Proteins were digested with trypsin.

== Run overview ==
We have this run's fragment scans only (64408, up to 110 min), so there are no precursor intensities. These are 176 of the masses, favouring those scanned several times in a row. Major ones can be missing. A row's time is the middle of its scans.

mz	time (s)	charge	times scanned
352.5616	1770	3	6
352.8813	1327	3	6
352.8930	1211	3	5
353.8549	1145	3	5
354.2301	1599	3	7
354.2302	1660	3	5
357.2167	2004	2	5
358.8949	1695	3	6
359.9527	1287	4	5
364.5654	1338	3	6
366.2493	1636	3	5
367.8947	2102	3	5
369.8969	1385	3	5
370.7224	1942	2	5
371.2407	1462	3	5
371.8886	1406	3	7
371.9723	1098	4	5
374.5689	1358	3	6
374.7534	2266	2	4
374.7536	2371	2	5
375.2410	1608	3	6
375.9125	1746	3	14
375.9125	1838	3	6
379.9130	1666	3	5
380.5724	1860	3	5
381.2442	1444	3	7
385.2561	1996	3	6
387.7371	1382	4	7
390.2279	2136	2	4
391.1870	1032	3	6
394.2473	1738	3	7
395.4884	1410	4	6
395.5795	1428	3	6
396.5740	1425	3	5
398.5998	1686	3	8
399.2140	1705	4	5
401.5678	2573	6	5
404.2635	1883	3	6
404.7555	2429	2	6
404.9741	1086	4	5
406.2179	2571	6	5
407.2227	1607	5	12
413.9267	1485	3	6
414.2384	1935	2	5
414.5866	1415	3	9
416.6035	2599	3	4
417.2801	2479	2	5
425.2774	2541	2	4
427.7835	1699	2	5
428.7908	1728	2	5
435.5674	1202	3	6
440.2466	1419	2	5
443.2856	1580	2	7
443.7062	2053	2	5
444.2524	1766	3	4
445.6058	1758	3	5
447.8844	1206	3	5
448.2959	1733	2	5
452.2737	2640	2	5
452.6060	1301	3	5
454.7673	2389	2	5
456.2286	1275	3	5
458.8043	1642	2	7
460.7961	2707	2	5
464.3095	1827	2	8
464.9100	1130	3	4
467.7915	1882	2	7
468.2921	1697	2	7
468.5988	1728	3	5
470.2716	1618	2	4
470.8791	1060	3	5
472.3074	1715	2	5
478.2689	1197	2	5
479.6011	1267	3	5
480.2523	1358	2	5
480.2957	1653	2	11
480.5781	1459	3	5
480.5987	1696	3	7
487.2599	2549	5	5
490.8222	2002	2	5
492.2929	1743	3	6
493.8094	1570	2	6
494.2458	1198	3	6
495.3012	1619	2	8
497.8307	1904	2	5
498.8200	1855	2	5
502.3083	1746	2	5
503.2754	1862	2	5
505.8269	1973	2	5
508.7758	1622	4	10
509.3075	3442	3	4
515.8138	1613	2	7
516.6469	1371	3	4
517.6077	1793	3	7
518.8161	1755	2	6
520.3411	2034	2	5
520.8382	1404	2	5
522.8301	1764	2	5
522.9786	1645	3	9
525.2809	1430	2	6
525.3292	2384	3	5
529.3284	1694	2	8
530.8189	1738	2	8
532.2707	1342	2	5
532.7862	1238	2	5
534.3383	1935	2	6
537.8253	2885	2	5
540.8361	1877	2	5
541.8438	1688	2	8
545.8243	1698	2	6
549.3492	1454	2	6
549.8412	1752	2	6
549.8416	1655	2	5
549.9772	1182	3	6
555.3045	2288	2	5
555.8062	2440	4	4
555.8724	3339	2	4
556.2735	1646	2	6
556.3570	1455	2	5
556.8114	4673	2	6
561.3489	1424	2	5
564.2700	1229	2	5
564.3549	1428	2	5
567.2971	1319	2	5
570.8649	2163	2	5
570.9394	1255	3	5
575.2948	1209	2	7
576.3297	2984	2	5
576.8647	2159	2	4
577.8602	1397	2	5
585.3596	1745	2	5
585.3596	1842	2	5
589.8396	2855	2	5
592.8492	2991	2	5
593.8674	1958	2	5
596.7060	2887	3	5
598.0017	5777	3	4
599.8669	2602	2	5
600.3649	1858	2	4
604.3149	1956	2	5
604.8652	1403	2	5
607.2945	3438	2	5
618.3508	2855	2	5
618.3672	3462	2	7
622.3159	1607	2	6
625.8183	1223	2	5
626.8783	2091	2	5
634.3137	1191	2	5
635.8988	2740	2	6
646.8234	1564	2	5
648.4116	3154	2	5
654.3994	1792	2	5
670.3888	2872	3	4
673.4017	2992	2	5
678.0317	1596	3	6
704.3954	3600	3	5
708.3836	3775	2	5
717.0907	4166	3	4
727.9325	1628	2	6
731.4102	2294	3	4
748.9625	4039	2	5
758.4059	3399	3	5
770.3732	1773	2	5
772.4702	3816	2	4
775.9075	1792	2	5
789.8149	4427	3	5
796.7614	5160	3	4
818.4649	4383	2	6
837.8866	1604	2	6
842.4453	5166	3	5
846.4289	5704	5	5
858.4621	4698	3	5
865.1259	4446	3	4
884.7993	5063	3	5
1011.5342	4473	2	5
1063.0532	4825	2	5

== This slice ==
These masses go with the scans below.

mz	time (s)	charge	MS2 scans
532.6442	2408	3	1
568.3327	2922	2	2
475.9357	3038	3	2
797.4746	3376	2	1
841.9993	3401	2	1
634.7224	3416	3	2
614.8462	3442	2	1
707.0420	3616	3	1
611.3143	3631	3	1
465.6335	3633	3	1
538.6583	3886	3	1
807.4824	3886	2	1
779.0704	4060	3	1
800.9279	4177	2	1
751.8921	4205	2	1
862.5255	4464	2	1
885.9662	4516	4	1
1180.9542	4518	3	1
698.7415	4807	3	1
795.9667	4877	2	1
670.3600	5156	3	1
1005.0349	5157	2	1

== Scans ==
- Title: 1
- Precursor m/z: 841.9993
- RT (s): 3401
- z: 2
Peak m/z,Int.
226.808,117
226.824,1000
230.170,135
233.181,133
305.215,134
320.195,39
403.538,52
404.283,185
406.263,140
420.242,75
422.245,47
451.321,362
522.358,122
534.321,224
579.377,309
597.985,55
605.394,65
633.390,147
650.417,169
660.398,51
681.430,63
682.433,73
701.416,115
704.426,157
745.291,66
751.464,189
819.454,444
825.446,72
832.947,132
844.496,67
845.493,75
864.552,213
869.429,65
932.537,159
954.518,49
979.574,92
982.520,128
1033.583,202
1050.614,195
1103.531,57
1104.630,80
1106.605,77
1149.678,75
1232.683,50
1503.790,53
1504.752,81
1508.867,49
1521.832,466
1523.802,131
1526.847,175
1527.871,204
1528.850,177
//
Proposed peptides: {"[TMTpro]-TQVADLTAGAK[TMTpro]": "99%"}
Annotation: [(451.321, "y1"), (522.358, "y2"), (579.377, "y3"), (650.417, "y4"), (751.464, "y5"), (864.552, "y6"), (979.574, "y7"), (1050.614, "y8"), (1149.678, "y9"), (406.263, "b1"), (534.321, "b2"), (633.390, "b3"), (704.426, "b4"), (819.454, "b5"), (932.537, "b6"), (1033.583, "b7"), (1104.630, "b8"), (1232.683, "b10"), (605.394, "a3"), (305.215, "cleaved tag")]
Likely co-fragmented peptide: [TMTpro]-TGNYELSYK[TMTpro] (2+, m/z 841.97): y3 701.416, b5 869.429, b6 982.520, y6 1106.605

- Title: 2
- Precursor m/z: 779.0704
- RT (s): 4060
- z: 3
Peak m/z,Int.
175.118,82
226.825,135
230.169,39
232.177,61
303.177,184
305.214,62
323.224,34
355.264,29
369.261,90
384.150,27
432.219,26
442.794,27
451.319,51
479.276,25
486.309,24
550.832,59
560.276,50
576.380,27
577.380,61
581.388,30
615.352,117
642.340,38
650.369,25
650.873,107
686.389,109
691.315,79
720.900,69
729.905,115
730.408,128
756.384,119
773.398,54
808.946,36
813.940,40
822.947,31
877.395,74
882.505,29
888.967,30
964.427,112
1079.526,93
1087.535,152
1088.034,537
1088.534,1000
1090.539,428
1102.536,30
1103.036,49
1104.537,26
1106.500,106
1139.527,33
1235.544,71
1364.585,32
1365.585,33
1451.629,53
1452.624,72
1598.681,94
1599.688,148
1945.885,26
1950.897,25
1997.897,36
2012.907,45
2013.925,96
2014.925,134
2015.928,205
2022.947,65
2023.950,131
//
Proposed peptides: {"[TMTpro]-K[TMTpro]FSEEAASWMQEQR": "99%"}
Annotation: [(175.118, "y1"), (303.177, "y2"), (432.219, "y3"), (560.276, "y4"), (691.315, "y5"), (877.395, "y6"), (964.427, "y7"), (1106.500, "y9"), (1235.544, "y10"), (1364.585, "y11"), (1451.629, "y12"), (1598.681, "y13"), (369.261, "b1^2+"), (442.794, "b2^2+"), (486.309, "b3^2+"), (550.832, "b4^2+"), (615.352, "b5^2+"), (650.873, "b6^2+"), (686.389, "b7^2+"), (729.905, "b8^2+"), (822.947, "b9^2+"), (720.900, "b8-H2O^2+"), (813.940, "b9-H2O^2+"), (773.398, "precursor-NH3^3+"), (305.214, "cleaved tag"), (730.408, "b8^2+ iso1"), (1365.585, "y11 iso1"), (1452.624, "y12 iso1"), (1599.688, "y13 iso1")]

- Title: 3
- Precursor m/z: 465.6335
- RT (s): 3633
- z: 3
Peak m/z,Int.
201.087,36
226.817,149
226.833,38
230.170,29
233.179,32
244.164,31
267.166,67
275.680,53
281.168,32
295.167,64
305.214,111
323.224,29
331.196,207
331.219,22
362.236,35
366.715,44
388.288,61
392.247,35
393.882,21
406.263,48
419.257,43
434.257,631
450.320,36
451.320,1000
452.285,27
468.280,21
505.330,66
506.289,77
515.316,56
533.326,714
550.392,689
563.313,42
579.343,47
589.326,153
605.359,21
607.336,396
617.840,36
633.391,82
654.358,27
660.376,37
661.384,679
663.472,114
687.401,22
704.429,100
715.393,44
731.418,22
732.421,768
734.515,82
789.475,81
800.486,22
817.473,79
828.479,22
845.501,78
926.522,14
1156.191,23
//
Proposed peptides: {"[TMTpro]-EVQALVK[TMTpro]": "50%", "[TMTpro]-EVQAIVK[TMTpro]": "50%"}
Annotation (best match): [(451.320, "y1"), (550.392, "y2"), (663.472, "y3"), (734.515, "y4"), (434.257, "b1"), (533.326, "b2"), (661.384, "b3"), (732.421, "b4"), (845.501, "b5"), (515.316, "b2-H2O"), (715.393, "b4-NH3"), (828.479, "b5-NH3"), (406.263, "a1"), (505.330, "a2"), (633.391, "a3"), (704.429, "a4"), (305.214, "cleaved tag")]

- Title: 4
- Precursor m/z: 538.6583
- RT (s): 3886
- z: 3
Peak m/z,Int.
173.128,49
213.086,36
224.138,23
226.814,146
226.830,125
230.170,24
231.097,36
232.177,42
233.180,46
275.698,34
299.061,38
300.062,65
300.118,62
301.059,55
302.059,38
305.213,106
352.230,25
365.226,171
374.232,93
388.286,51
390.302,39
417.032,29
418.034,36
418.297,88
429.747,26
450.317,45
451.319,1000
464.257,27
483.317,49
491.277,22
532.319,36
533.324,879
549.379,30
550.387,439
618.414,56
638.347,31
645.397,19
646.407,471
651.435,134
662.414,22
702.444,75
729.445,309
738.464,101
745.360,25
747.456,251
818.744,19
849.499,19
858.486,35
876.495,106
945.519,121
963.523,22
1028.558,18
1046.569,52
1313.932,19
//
Proposed peptides: {"[TMTpro]-LDITESTVK[TMTpro]": "99%"}
Annotation: [(451.319, "y1"), (550.387, "y2"), (275.698, "y2^2+"), (651.435, "y3"), (738.464, "y4"), (418.297, "b1"), (533.324, "b2"), (646.407, "b3"), (747.456, "b4"), (876.495, "b5"), (963.523, "b6"), (849.499, "y5-H2O"), (532.319, "y7-H2O^2+"), (729.445, "b4-H2O"), (858.486, "b5-H2O"), (945.519, "b6-H2O"), (1046.569, "b7-H2O"), (390.302, "a1"), (618.414, "a3"), (213.086, "internal-TE-H2O"), (231.097, "internal-TE"), (305.213, "cleaved tag")]

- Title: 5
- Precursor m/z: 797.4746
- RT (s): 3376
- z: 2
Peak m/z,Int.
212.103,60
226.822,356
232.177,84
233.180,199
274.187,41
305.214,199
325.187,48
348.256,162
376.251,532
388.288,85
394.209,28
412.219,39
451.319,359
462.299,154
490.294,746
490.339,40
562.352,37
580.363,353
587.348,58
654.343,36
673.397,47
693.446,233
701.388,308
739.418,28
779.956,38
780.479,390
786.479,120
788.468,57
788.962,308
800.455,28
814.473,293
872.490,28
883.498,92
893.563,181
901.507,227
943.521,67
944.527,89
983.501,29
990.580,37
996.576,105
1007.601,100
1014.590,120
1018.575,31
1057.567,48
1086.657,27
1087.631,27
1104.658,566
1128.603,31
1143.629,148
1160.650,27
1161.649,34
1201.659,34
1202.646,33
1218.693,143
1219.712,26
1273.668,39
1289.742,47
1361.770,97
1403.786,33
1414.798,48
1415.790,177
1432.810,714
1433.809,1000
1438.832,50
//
Proposed peptides: {"[TMTpro]-ANPNLSIEK[TMTpro]": "99%"}
Annotation: [(451.319, "y1"), (580.363, "y2"), (693.446, "y3"), (780.479, "y4"), (893.563, "y5"), (1007.601, "y6"), (1104.658, "y7"), (1218.693, "y8"), (376.251, "b1"), (490.294, "b2"), (587.348, "b3"), (701.388, "b4"), (814.473, "b5"), (901.507, "b6"), (1014.590, "b7"), (1143.629, "b8"), (562.352, "y2-H2O"), (990.580, "y6-NH3"), (1086.657, "y7-H2O"), (1087.631, "y7-NH3"), (883.498, "b6-H2O"), (996.576, "b7-H2O"), (348.256, "a1"), (462.299, "a2"), (673.397, "a4"), (786.479, "a5"), (788.468, "precursor-H2O^2+"), (788.962, "precursor-NH3^2+"), (212.103, "internal-NP"), (325.187, "internal-PNL"), (412.219, "internal-PNLS"), (654.343, "internal-PNLSIE"), (305.214, "cleaved tag")]

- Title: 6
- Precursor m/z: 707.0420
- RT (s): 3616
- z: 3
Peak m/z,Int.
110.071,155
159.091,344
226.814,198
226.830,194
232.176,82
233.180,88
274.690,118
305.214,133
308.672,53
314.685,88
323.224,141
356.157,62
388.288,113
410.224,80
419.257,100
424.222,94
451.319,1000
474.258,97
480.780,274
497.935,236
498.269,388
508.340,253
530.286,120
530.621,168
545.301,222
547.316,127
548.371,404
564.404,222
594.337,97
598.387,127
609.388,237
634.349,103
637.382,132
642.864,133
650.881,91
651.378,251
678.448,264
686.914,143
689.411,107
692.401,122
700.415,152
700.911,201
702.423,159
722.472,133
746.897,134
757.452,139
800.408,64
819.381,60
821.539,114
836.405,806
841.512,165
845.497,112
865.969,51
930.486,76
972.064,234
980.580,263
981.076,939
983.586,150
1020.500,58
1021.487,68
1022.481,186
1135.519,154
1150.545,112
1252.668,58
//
Proposed peptides: {"[TMTpro]-NQSSDWQQYNIK[TMTpro]": "99%"}
Annotation: [(451.319, "y1"), (564.404, "y2"), (678.448, "y3"), (841.512, "y4"), (419.257, "b1"), (547.316, "b2"), (634.349, "b3"), (836.405, "b5"), (1022.481, "b6"), (1150.545, "b7"), (530.286, "b2-NH3"), (819.381, "b5-NH3"), (159.091, "immonium W"), (305.214, "cleaved tag")]

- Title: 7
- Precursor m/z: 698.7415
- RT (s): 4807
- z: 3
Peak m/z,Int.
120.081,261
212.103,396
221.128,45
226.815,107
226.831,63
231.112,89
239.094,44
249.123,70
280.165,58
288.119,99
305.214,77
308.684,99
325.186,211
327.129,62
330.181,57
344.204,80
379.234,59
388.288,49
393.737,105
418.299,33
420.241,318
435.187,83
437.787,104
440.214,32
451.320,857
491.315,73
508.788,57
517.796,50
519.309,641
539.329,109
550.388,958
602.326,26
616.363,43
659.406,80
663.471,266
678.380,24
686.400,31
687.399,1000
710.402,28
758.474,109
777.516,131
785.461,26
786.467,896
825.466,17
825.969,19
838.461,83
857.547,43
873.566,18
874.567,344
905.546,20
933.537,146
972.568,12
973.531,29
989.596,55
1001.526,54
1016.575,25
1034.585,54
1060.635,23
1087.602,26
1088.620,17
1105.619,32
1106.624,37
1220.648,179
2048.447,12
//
Proposed peptides: {"[TMTpro]-DVPAVFTADPNIVK[TMTpro]": "99%"}
Annotation: [(451.320, "y1"), (550.388, "y2"), (663.471, "y3"), (777.516, "y4"), (874.567, "y5"), (437.787, "y5^2+"), (989.596, "y6"), (1060.635, "y7"), (420.241, "b1"), (519.309, "b2"), (616.363, "b3"), (687.399, "b4"), (786.467, "b5"), (933.537, "b6"), (1034.585, "b7"), (1105.619, "b8"), (1220.648, "b9"), (857.547, "y5-NH3"), (972.568, "y6-NH3"), (1016.575, "b7-H2O"), (1087.602, "b8-H2O"), (491.315, "a2"), (659.406, "a4"), (758.474, "a5"), (905.546, "a6"), (212.103, "internal-PN"), (221.128, "internal-FT-CO"), (231.112, "internal-FT-H2O"), (249.123, "internal-FT"), (288.119, "internal-TAD"), (325.186, "internal-PNI"), (327.129, "internal-DPN"), (435.187, "internal-FTAD"), (440.214, "internal-DPNI"), (120.081, "immonium F"), (305.214, "cleaved tag"), (1106.624, "b8 iso1")]

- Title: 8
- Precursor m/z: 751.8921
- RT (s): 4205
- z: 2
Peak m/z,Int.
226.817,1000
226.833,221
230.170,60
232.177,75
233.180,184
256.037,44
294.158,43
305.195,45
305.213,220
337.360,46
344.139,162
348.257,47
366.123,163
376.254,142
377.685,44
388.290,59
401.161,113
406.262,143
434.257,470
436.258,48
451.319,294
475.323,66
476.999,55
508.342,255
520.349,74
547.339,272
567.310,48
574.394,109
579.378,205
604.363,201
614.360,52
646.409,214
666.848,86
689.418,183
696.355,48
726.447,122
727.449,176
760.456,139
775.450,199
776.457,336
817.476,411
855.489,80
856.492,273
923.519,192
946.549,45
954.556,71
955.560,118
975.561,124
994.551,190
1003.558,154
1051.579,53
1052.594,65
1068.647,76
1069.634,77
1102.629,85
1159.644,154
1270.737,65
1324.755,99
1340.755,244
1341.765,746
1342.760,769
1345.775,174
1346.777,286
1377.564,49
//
Proposed peptides: {"[TMTpro]-AVVDAGWVGHGM": "99%"}
Annotation: [(344.139, "y3"), (401.161, "y4"), (376.254, "b1"), (475.323, "b2"), (574.394, "b3"), (689.418, "b4"), (760.456, "b5"), (817.476, "b6"), (1003.558, "b7"), (1102.629, "b8"), (1159.644, "b9"), (348.257, "a1"), (975.561, "a7"), (305.213, "cleaved tag")]

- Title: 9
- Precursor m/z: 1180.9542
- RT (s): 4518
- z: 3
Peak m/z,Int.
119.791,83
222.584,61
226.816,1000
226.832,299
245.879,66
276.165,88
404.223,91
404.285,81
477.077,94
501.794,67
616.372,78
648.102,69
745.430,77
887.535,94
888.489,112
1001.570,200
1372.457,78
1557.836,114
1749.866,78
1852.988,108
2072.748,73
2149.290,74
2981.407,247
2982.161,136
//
Proposed peptides: {"[TMTpro]-VQNNQISGGQLGGMPQAADQQLNASIIVQTR": "90%"}
Annotation: [(276.165, "y2"), (404.223, "y3"), (616.372, "y5"), (887.535, "y8"), (1852.988, "y17"), (404.285, "b1"), (888.489, "b5"), (1001.570, "b6"), (1557.836, "b13")]

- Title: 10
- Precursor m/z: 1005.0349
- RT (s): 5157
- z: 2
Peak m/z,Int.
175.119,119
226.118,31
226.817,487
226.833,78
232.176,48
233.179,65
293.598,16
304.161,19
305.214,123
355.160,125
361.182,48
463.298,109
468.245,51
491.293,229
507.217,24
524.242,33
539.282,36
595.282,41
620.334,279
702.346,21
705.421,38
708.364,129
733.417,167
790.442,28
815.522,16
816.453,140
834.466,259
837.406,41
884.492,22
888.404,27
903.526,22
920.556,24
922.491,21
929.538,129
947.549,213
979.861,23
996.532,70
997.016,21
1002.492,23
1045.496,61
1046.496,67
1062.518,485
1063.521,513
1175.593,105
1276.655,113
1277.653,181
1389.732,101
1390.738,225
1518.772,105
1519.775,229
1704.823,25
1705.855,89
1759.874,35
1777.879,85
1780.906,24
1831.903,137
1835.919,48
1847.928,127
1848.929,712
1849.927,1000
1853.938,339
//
Proposed peptides: {"[TMTpro]-WELTIPQELAYGER": "99%"}
Annotation: [(175.119, "y1"), (304.161, "y2"), (361.182, "y3"), (524.242, "y4"), (595.282, "y5"), (708.364, "y6"), (837.406, "y7"), (1062.518, "y9"), (1175.593, "y10"), (1276.655, "y11"), (1389.732, "y12"), (1518.772, "y13"), (491.293, "b1"), (620.334, "b2"), (733.417, "b3"), (834.466, "b4"), (947.549, "b5"), (507.217, "y4-NH3"), (1045.496, "y9-NH3"), (816.453, "b4-H2O"), (929.538, "b5-H2O"), (463.298, "a1"), (705.421, "a3"), (355.160, "internal-PQE"), (468.245, "internal-IPQE"), (539.282, "internal-PQELA"), (702.346, "internal-PQELAY"), (305.214, "cleaved tag"), (1046.496, "y9-NH3 iso1"), (1063.521, "y9 iso1")]

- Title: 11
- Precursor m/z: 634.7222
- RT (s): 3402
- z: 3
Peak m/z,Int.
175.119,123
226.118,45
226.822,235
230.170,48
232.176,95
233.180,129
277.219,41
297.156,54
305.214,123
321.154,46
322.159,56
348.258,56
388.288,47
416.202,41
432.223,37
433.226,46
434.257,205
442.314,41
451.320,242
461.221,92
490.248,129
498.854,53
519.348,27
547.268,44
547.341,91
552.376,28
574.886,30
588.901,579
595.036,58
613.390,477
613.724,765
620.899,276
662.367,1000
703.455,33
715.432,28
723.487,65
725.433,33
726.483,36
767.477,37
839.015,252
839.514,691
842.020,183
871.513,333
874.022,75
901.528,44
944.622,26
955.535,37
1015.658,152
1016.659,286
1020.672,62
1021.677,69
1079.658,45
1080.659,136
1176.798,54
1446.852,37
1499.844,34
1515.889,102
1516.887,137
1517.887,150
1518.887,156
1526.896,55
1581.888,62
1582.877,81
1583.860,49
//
Proposed peptides: {"[TMTpro]-ELDPM[Oxidation]IK[TMTpro]K[TMTpro]": "50%", "[TMTpro]-ELDPM[Oxidation]LK[TMTpro]K[TMTpro]": "50%"}
Annotation (best match): [(451.320, "y1"), (442.314, "y2^2+"), (498.854, "y3^2+"), (620.899, "y5^2+"), (434.257, "b1"), (547.341, "b2"), (662.367, "b3"), (1176.798, "y5-CH4SO"), (588.901, "y5-CH4SO^2+"), (955.535, "b6-CH4SO"), (519.348, "a2"), (613.390, "precursor-CH4SO^3+"), (305.214, "cleaved tag"), (613.724, "precursor-CH4SO^3+ iso1")]

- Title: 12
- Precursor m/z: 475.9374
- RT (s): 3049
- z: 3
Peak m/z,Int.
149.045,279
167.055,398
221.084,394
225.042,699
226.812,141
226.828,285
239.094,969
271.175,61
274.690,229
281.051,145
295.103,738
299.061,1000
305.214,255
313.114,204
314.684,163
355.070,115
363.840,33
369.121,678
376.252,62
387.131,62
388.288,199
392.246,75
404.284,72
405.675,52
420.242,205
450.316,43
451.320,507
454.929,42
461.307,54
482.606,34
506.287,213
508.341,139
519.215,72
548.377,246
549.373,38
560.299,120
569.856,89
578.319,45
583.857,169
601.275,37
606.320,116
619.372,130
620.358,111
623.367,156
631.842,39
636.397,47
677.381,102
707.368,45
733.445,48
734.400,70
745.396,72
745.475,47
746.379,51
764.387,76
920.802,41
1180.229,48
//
Proposed peptides: {"[TMTpro]-DWTGNPK[TMTpro]": "95%"}
Annotation: [(451.320, "y1"), (548.377, "y2"), (274.690, "y2^2+"), (420.242, "b1"), (606.320, "b2"), (707.368, "b3"), (764.387, "b4"), (746.379, "b4-H2O"), (392.246, "a1"), (578.319, "a2"), (305.214, "cleaved tag")]

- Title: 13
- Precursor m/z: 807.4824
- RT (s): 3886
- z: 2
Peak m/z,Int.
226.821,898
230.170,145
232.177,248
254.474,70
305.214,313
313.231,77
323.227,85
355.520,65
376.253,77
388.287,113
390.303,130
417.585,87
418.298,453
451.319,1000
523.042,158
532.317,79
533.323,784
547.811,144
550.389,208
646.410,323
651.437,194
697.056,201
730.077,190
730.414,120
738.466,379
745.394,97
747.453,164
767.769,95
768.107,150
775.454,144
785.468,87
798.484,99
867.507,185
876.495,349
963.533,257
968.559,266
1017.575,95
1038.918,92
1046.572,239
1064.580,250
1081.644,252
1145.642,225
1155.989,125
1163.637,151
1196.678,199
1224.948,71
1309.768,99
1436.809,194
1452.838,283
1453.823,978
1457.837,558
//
Same neutral mass as scan 4, at another charge and at about the same time. The peaks in common include that scan's b3, b4, b5, b6, y1, y2, y3 and y4.
Proposed peptides: {"[TMTpro]-LDITESTVK[TMTpro]": "99%"}
Annotation: [(451.319, "y1"), (550.389, "y2"), (651.437, "y3"), (738.466, "y4"), (867.507, "y5"), (968.559, "y6"), (1081.644, "y7"), (1196.678, "y8"), (418.298, "b1"), (533.323, "b2"), (646.410, "b3"), (747.453, "b4"), (876.495, "b5"), (963.533, "b6"), (1064.580, "b7"), (1163.637, "b8"), (532.317, "y7-H2O^2+"), (1046.572, "b7-H2O"), (1145.642, "b8-H2O"), (390.303, "a1"), (798.484, "precursor-H2O^2+"), (305.214, "cleaved tag")]

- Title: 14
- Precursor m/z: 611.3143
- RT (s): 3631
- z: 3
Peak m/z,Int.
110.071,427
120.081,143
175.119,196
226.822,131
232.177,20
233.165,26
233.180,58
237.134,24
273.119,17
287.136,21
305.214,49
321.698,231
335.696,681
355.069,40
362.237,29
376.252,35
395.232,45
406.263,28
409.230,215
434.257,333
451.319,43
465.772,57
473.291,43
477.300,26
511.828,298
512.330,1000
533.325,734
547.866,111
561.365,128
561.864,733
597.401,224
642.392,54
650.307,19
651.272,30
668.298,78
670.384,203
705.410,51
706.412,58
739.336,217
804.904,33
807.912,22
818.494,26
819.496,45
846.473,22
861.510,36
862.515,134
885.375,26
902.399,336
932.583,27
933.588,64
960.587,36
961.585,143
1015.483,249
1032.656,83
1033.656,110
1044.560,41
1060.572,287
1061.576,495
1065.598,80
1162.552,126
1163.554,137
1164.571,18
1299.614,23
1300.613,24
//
Proposed peptides: {"[TMTpro]-EVHFLYANSYER": "99%"}
Annotation: [(175.119, "y1"), (668.298, "y5"), (739.336, "y6"), (902.399, "y7"), (1015.483, "y8"), (1162.552, "y9"), (1299.614, "y10"), (650.307, "y10^2+"), (434.257, "b1"), (533.325, "b2"), (670.384, "b3"), (335.696, "b3^2+"), (409.230, "b4^2+"), (465.772, "b5^2+"), (287.136, "y2-NH3"), (651.272, "y5-NH3"), (885.375, "y7-NH3"), (406.263, "a1"), (642.392, "a3"), (237.134, "internal-VH"), (273.119, "internal-ANS"), (110.071, "immonium H"), (120.081, "immonium F"), (305.214, "cleaved tag"), (1163.554, "y9 iso1"), (1300.613, "y10 iso1")]

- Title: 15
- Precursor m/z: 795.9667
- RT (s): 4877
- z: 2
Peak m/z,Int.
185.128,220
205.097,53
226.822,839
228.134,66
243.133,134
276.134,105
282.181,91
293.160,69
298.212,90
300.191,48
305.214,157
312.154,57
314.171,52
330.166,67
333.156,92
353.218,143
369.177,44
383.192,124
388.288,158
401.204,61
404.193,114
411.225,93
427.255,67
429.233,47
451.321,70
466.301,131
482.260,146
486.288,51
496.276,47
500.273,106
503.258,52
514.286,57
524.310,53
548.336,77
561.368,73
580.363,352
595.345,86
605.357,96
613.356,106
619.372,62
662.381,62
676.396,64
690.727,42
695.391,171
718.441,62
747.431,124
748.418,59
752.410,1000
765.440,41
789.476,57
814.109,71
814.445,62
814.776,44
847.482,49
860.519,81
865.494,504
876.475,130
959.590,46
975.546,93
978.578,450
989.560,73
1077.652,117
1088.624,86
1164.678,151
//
Proposed peptides: {"IALESVLLGDK[TMTpro]E": "99%"}
Annotation: [(580.363, "y2"), (695.391, "y3"), (752.410, "y4"), (865.494, "y5"), (978.578, "y6"), (1077.652, "y7"), (1164.678, "y8"), (185.128, "b2"), (298.212, "b3"), (427.255, "b4"), (514.286, "b5"), (613.356, "b6"), (847.482, "y5-H2O"), (496.276, "b5-H2O"), (595.345, "b6-H2O"), (486.288, "a5"), (243.133, "internal-LE"), (282.181, "internal-SVL-H2O"), (300.191, "internal-SVL"), (312.154, "internal-LES-H2O"), (314.171, "internal-ALE"), (330.166, "internal-LES"), (401.204, "internal-ALES"), (429.233, "internal-LESV"), (548.336, "internal-DK[TMTpro]"), (605.357, "internal-GDK[TMTpro]"), (718.441, "internal-LGDK[TMTpro]"), (305.214, "cleaved tag")]

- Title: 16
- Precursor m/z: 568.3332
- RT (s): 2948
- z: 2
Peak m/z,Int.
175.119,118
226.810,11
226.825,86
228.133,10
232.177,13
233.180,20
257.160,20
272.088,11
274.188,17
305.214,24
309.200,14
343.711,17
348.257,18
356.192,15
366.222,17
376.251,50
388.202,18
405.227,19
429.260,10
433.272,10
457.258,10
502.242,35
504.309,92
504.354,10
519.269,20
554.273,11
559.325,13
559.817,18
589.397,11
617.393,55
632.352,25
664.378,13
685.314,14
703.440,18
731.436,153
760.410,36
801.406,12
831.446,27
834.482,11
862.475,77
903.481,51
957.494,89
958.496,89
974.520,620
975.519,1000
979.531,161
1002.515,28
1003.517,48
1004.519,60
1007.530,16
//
Proposed peptides: {"[TMTpro]-AQLNMVR": "99%"}
Annotation: [(175.119, "y1"), (274.188, "y2"), (405.227, "y3"), (519.269, "y4"), (632.352, "y5"), (760.410, "y6"), (376.251, "b1"), (504.309, "b2"), (617.393, "b3"), (731.436, "b4"), (862.475, "b5"), (257.160, "y2-NH3"), (388.202, "y3-NH3"), (502.242, "y4-NH3"), (348.257, "a1"), (589.397, "a3"), (703.440, "a4"), (834.482, "a5"), (559.325, "precursor-H2O^2+"), (559.817, "precursor-NH3^2+"), (356.192, "internal-QLN"), (305.214, "cleaved tag")]

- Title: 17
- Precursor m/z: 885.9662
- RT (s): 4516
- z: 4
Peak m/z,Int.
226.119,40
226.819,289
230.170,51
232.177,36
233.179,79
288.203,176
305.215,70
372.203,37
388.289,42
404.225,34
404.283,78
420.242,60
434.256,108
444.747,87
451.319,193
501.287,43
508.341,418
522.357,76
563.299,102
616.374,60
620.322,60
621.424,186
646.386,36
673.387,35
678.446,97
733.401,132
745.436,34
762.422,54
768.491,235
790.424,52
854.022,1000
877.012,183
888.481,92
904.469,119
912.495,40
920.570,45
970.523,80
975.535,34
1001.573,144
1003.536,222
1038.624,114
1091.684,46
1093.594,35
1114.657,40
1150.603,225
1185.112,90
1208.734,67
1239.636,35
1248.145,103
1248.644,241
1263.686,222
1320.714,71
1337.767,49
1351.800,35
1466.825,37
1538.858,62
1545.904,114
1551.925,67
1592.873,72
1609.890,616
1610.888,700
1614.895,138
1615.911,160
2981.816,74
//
Same neutral mass as scan 9, in a different charge state and at about the same time. Recurring here: scan 9's b1, b5, b6, y3 and y5.
Proposed peptides: {"[TMTpro]-VQNNQISGGQLGGMPQAADQQLNASIIVQTR": "90%"}
Annotation: [(404.225, "y3"), (616.374, "y5"), (501.287, "y9^2+"), (1114.657, "y10"), (404.283, "b1"), (646.386, "b3"), (888.481, "b5"), (1001.573, "b6"), (1538.858, "y14-H2O"), (1609.890, "y15-H2O"), (305.215, "cleaved tag"), (1610.888, "y15-H2O iso1")]

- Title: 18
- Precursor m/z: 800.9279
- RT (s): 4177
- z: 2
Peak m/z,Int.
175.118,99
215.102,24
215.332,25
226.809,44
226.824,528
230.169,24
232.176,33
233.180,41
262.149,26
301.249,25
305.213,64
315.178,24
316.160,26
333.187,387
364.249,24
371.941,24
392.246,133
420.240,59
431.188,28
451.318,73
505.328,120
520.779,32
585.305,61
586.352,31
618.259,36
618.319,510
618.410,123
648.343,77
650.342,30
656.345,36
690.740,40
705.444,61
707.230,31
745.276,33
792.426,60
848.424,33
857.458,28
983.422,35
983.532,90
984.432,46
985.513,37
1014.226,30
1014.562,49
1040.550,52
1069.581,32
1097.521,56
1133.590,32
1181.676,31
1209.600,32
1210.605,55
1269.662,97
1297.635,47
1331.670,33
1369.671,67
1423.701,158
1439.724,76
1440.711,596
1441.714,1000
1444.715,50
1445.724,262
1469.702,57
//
Proposed peptides: {"[TMTpro]-SLLSYDGLDASR": "99%"}
Annotation: [(175.118, "y1"), (262.149, "y2"), (333.187, "y3"), (618.319, "y6"), (1209.600, "y11"), (392.246, "b1"), (505.328, "b2"), (618.410, "b3"), (705.444, "b4"), (983.532, "b6"), (1040.550, "b7"), (315.178, "y3-H2O"), (316.160, "y3-NH3"), (431.188, "y4-NH3"), (364.249, "a1"), (305.213, "cleaved tag")]

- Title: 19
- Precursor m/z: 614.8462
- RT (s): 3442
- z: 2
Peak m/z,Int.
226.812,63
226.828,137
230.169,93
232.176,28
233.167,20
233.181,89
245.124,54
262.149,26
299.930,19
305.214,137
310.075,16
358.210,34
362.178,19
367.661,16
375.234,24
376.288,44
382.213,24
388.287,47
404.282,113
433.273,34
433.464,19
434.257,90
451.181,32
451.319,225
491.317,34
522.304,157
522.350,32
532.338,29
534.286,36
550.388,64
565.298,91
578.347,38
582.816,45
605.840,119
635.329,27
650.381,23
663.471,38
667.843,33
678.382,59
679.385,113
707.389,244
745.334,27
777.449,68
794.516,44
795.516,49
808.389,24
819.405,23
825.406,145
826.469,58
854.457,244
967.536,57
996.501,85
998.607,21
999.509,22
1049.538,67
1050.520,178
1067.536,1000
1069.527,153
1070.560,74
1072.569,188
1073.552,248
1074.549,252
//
Proposed peptides: {"[TMTpro]-VSSEFLSR": "99%"}
Annotation: [(262.149, "y2"), (375.234, "y3"), (522.304, "y4"), (825.406, "y7"), (404.282, "b1"), (491.317, "b2"), (578.347, "b3"), (707.389, "b4"), (854.457, "b5"), (967.536, "b6"), (245.124, "y2-NH3"), (358.210, "y3-NH3"), (808.389, "y7-NH3"), (376.288, "a1"), (605.840, "precursor-H2O^2+"), (451.181, "internal-SSEF"), (305.214, "cleaved tag")]

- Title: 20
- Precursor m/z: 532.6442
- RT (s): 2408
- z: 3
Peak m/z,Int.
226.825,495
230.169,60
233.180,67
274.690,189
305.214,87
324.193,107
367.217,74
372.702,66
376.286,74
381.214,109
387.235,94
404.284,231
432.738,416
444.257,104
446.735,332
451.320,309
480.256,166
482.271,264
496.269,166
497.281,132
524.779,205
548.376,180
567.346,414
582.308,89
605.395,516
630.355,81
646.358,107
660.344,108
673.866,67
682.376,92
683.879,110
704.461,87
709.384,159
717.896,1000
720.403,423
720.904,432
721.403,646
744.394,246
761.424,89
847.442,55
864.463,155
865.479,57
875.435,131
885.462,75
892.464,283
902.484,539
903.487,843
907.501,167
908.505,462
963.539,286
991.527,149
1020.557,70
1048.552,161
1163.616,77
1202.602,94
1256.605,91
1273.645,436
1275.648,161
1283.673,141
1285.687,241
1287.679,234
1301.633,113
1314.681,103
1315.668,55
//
Proposed peptides: {"[TMTpro]-RGENMVGPK[TMTpro]": "99%"}
Annotation: [(451.320, "y1"), (548.376, "y2"), (274.690, "y2^2+"), (605.395, "y3"), (704.461, "y4"), (324.193, "b3^2+"), (761.424, "b4"), (381.214, "b4^2+"), (892.464, "b5"), (446.735, "b5^2+"), (991.527, "b6"), (496.269, "b6^2+"), (1048.552, "b7"), (524.779, "b7^2+"), (630.355, "b3-NH3"), (744.394, "b4-NH3"), (372.702, "b4-NH3^2+"), (875.435, "b5-NH3"), (864.463, "a5"), (963.539, "a6"), (1020.557, "a7"), (305.214, "cleaved tag")]

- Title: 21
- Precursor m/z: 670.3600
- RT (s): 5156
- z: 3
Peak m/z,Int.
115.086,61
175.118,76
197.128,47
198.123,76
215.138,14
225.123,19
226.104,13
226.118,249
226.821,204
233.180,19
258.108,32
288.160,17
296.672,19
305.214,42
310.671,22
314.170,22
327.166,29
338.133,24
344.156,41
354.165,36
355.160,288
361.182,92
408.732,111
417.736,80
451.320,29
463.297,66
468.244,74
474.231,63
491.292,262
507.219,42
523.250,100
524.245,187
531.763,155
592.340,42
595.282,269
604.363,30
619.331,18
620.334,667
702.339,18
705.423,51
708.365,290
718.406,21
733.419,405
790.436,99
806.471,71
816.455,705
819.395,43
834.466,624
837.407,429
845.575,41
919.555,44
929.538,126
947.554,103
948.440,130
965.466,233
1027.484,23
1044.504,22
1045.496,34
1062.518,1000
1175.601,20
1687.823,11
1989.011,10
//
Same neutral mass as scan 10, at another charge and at about the same time. Recurring here: scan 10's y1, y3, y4, y5, y6, y7, y9 and y10.
Proposed peptides: {"[TMTpro]-WELTIPQELAYGER": "99%"}
Annotation: [(175.118, "y1"), (361.182, "y3"), (524.245, "y4"), (595.282, "y5"), (708.365, "y6"), (837.407, "y7"), (965.466, "y8"), (1062.518, "y9"), (531.763, "y9^2+"), (1175.601, "y10"), (491.292, "b1"), (620.334, "b2"), (733.419, "b3"), (834.466, "b4"), (947.554, "b5"), (344.156, "y3-NH3"), (507.219, "y4-NH3"), (819.395, "y7-H2O"), (948.440, "y8-NH3"), (474.231, "y8-H2O^2+"), (1044.504, "y9-H2O"), (1045.496, "y9-NH3"), (523.250, "y9-NH3^2+"), (816.455, "b4-H2O"), (929.538, "b5-H2O"), (463.297, "a1"), (592.340, "a2"), (705.423, "a3"), (806.471, "a4"), (919.555, "a5"), (197.128, "internal-LT-H2O"), (198.123, "internal-PQ-CO"), (215.138, "internal-LT"), (226.118, "internal-PQ"), (258.108, "internal-QE"), (314.170, "internal-ELA"), (355.160, "internal-PQE"), (468.244, "internal-IPQE"), (702.339, "internal-PQELAY"), (305.214, "cleaved tag")]

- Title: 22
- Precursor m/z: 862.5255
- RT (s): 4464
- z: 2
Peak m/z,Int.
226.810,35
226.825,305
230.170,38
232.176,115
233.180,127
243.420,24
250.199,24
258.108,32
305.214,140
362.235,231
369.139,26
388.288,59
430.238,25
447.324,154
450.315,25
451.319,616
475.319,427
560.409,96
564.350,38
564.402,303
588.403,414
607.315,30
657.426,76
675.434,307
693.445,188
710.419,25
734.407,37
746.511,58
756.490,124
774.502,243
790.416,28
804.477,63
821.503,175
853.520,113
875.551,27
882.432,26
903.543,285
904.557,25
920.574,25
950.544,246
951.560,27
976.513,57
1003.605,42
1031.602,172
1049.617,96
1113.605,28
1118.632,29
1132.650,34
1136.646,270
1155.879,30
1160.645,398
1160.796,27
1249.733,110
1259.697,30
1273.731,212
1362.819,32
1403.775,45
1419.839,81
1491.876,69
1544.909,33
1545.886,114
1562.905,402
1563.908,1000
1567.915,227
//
Proposed peptides: {"[TMTpro]-GLISVEQEIK[TMTpro]": "99%"}
Annotation: [(451.319, "y1"), (564.402, "y2"), (693.445, "y3"), (821.503, "y4"), (950.544, "y5"), (1049.617, "y6"), (1136.646, "y7"), (1249.733, "y8"), (1362.819, "y9"), (362.235, "b1"), (475.319, "b2"), (588.403, "b3"), (675.434, "b4"), (774.502, "b5"), (903.543, "b6"), (1031.602, "b7"), (1160.645, "b8"), (1273.731, "b9"), (804.477, "y4-NH3"), (1118.632, "y7-H2O"), (657.426, "b4-H2O"), (756.490, "b5-H2O"), (447.324, "a2"), (560.409, "a3"), (746.511, "a5"), (875.551, "a6"), (1003.605, "a7"), (1132.650, "a8"), (853.520, "precursor-H2O^2+"), (258.108, "internal-EQ"), (305.214, "cleaved tag")]

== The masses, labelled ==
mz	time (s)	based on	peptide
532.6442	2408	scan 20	[TMTpro]-RGENMVGPK[TMTpro]
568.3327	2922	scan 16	[TMTpro]-AQLNMVR
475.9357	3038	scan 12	[TMTpro]-DWTGNPK[TMTpro]
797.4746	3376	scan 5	[TMTpro]-ANPNLSIEK[TMTpro]
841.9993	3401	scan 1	[TMTpro]-TQVADLTAGAK[TMTpro]
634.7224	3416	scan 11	[TMTpro]-ELDPM[Oxidation]IK[TMTpro]K[TMTpro] (I or L uncertain)
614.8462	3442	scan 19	[TMTpro]-VSSEFLSR
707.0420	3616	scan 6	[TMTpro]-NQSSDWQQYNIK[TMTpro]
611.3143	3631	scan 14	[TMTpro]-EVHFLYANSYER
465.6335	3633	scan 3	[TMTpro]-EVQALVK[TMTpro] (I or L uncertain)
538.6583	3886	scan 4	[TMTpro]-LDITESTVK[TMTpro]
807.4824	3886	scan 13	[TMTpro]-LDITESTVK[TMTpro]
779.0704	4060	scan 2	[TMTpro]-K[TMTpro]FSEEAASWMQEQR
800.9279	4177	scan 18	[TMTpro]-SLLSYDGLDASR
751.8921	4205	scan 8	[TMTpro]-AVVDAGWVGHGM
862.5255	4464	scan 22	[TMTpro]-GLISVEQEIK[TMTpro]
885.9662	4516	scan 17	[TMTpro]-VQNNQISGGQLGGMPQAADQQLNASIIVQTR
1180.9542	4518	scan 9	[TMTpro]-VQNNQISGGQLGGMPQAADQQLNASIIVQTR
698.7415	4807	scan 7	[TMTpro]-DVPAVFTADPNIVK[TMTpro]
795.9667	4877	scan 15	IALESVLLGDK[TMTpro]E
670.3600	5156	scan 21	[TMTpro]-WELTIPQELAYGER
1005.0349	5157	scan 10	[TMTpro]-WELTIPQELAYGER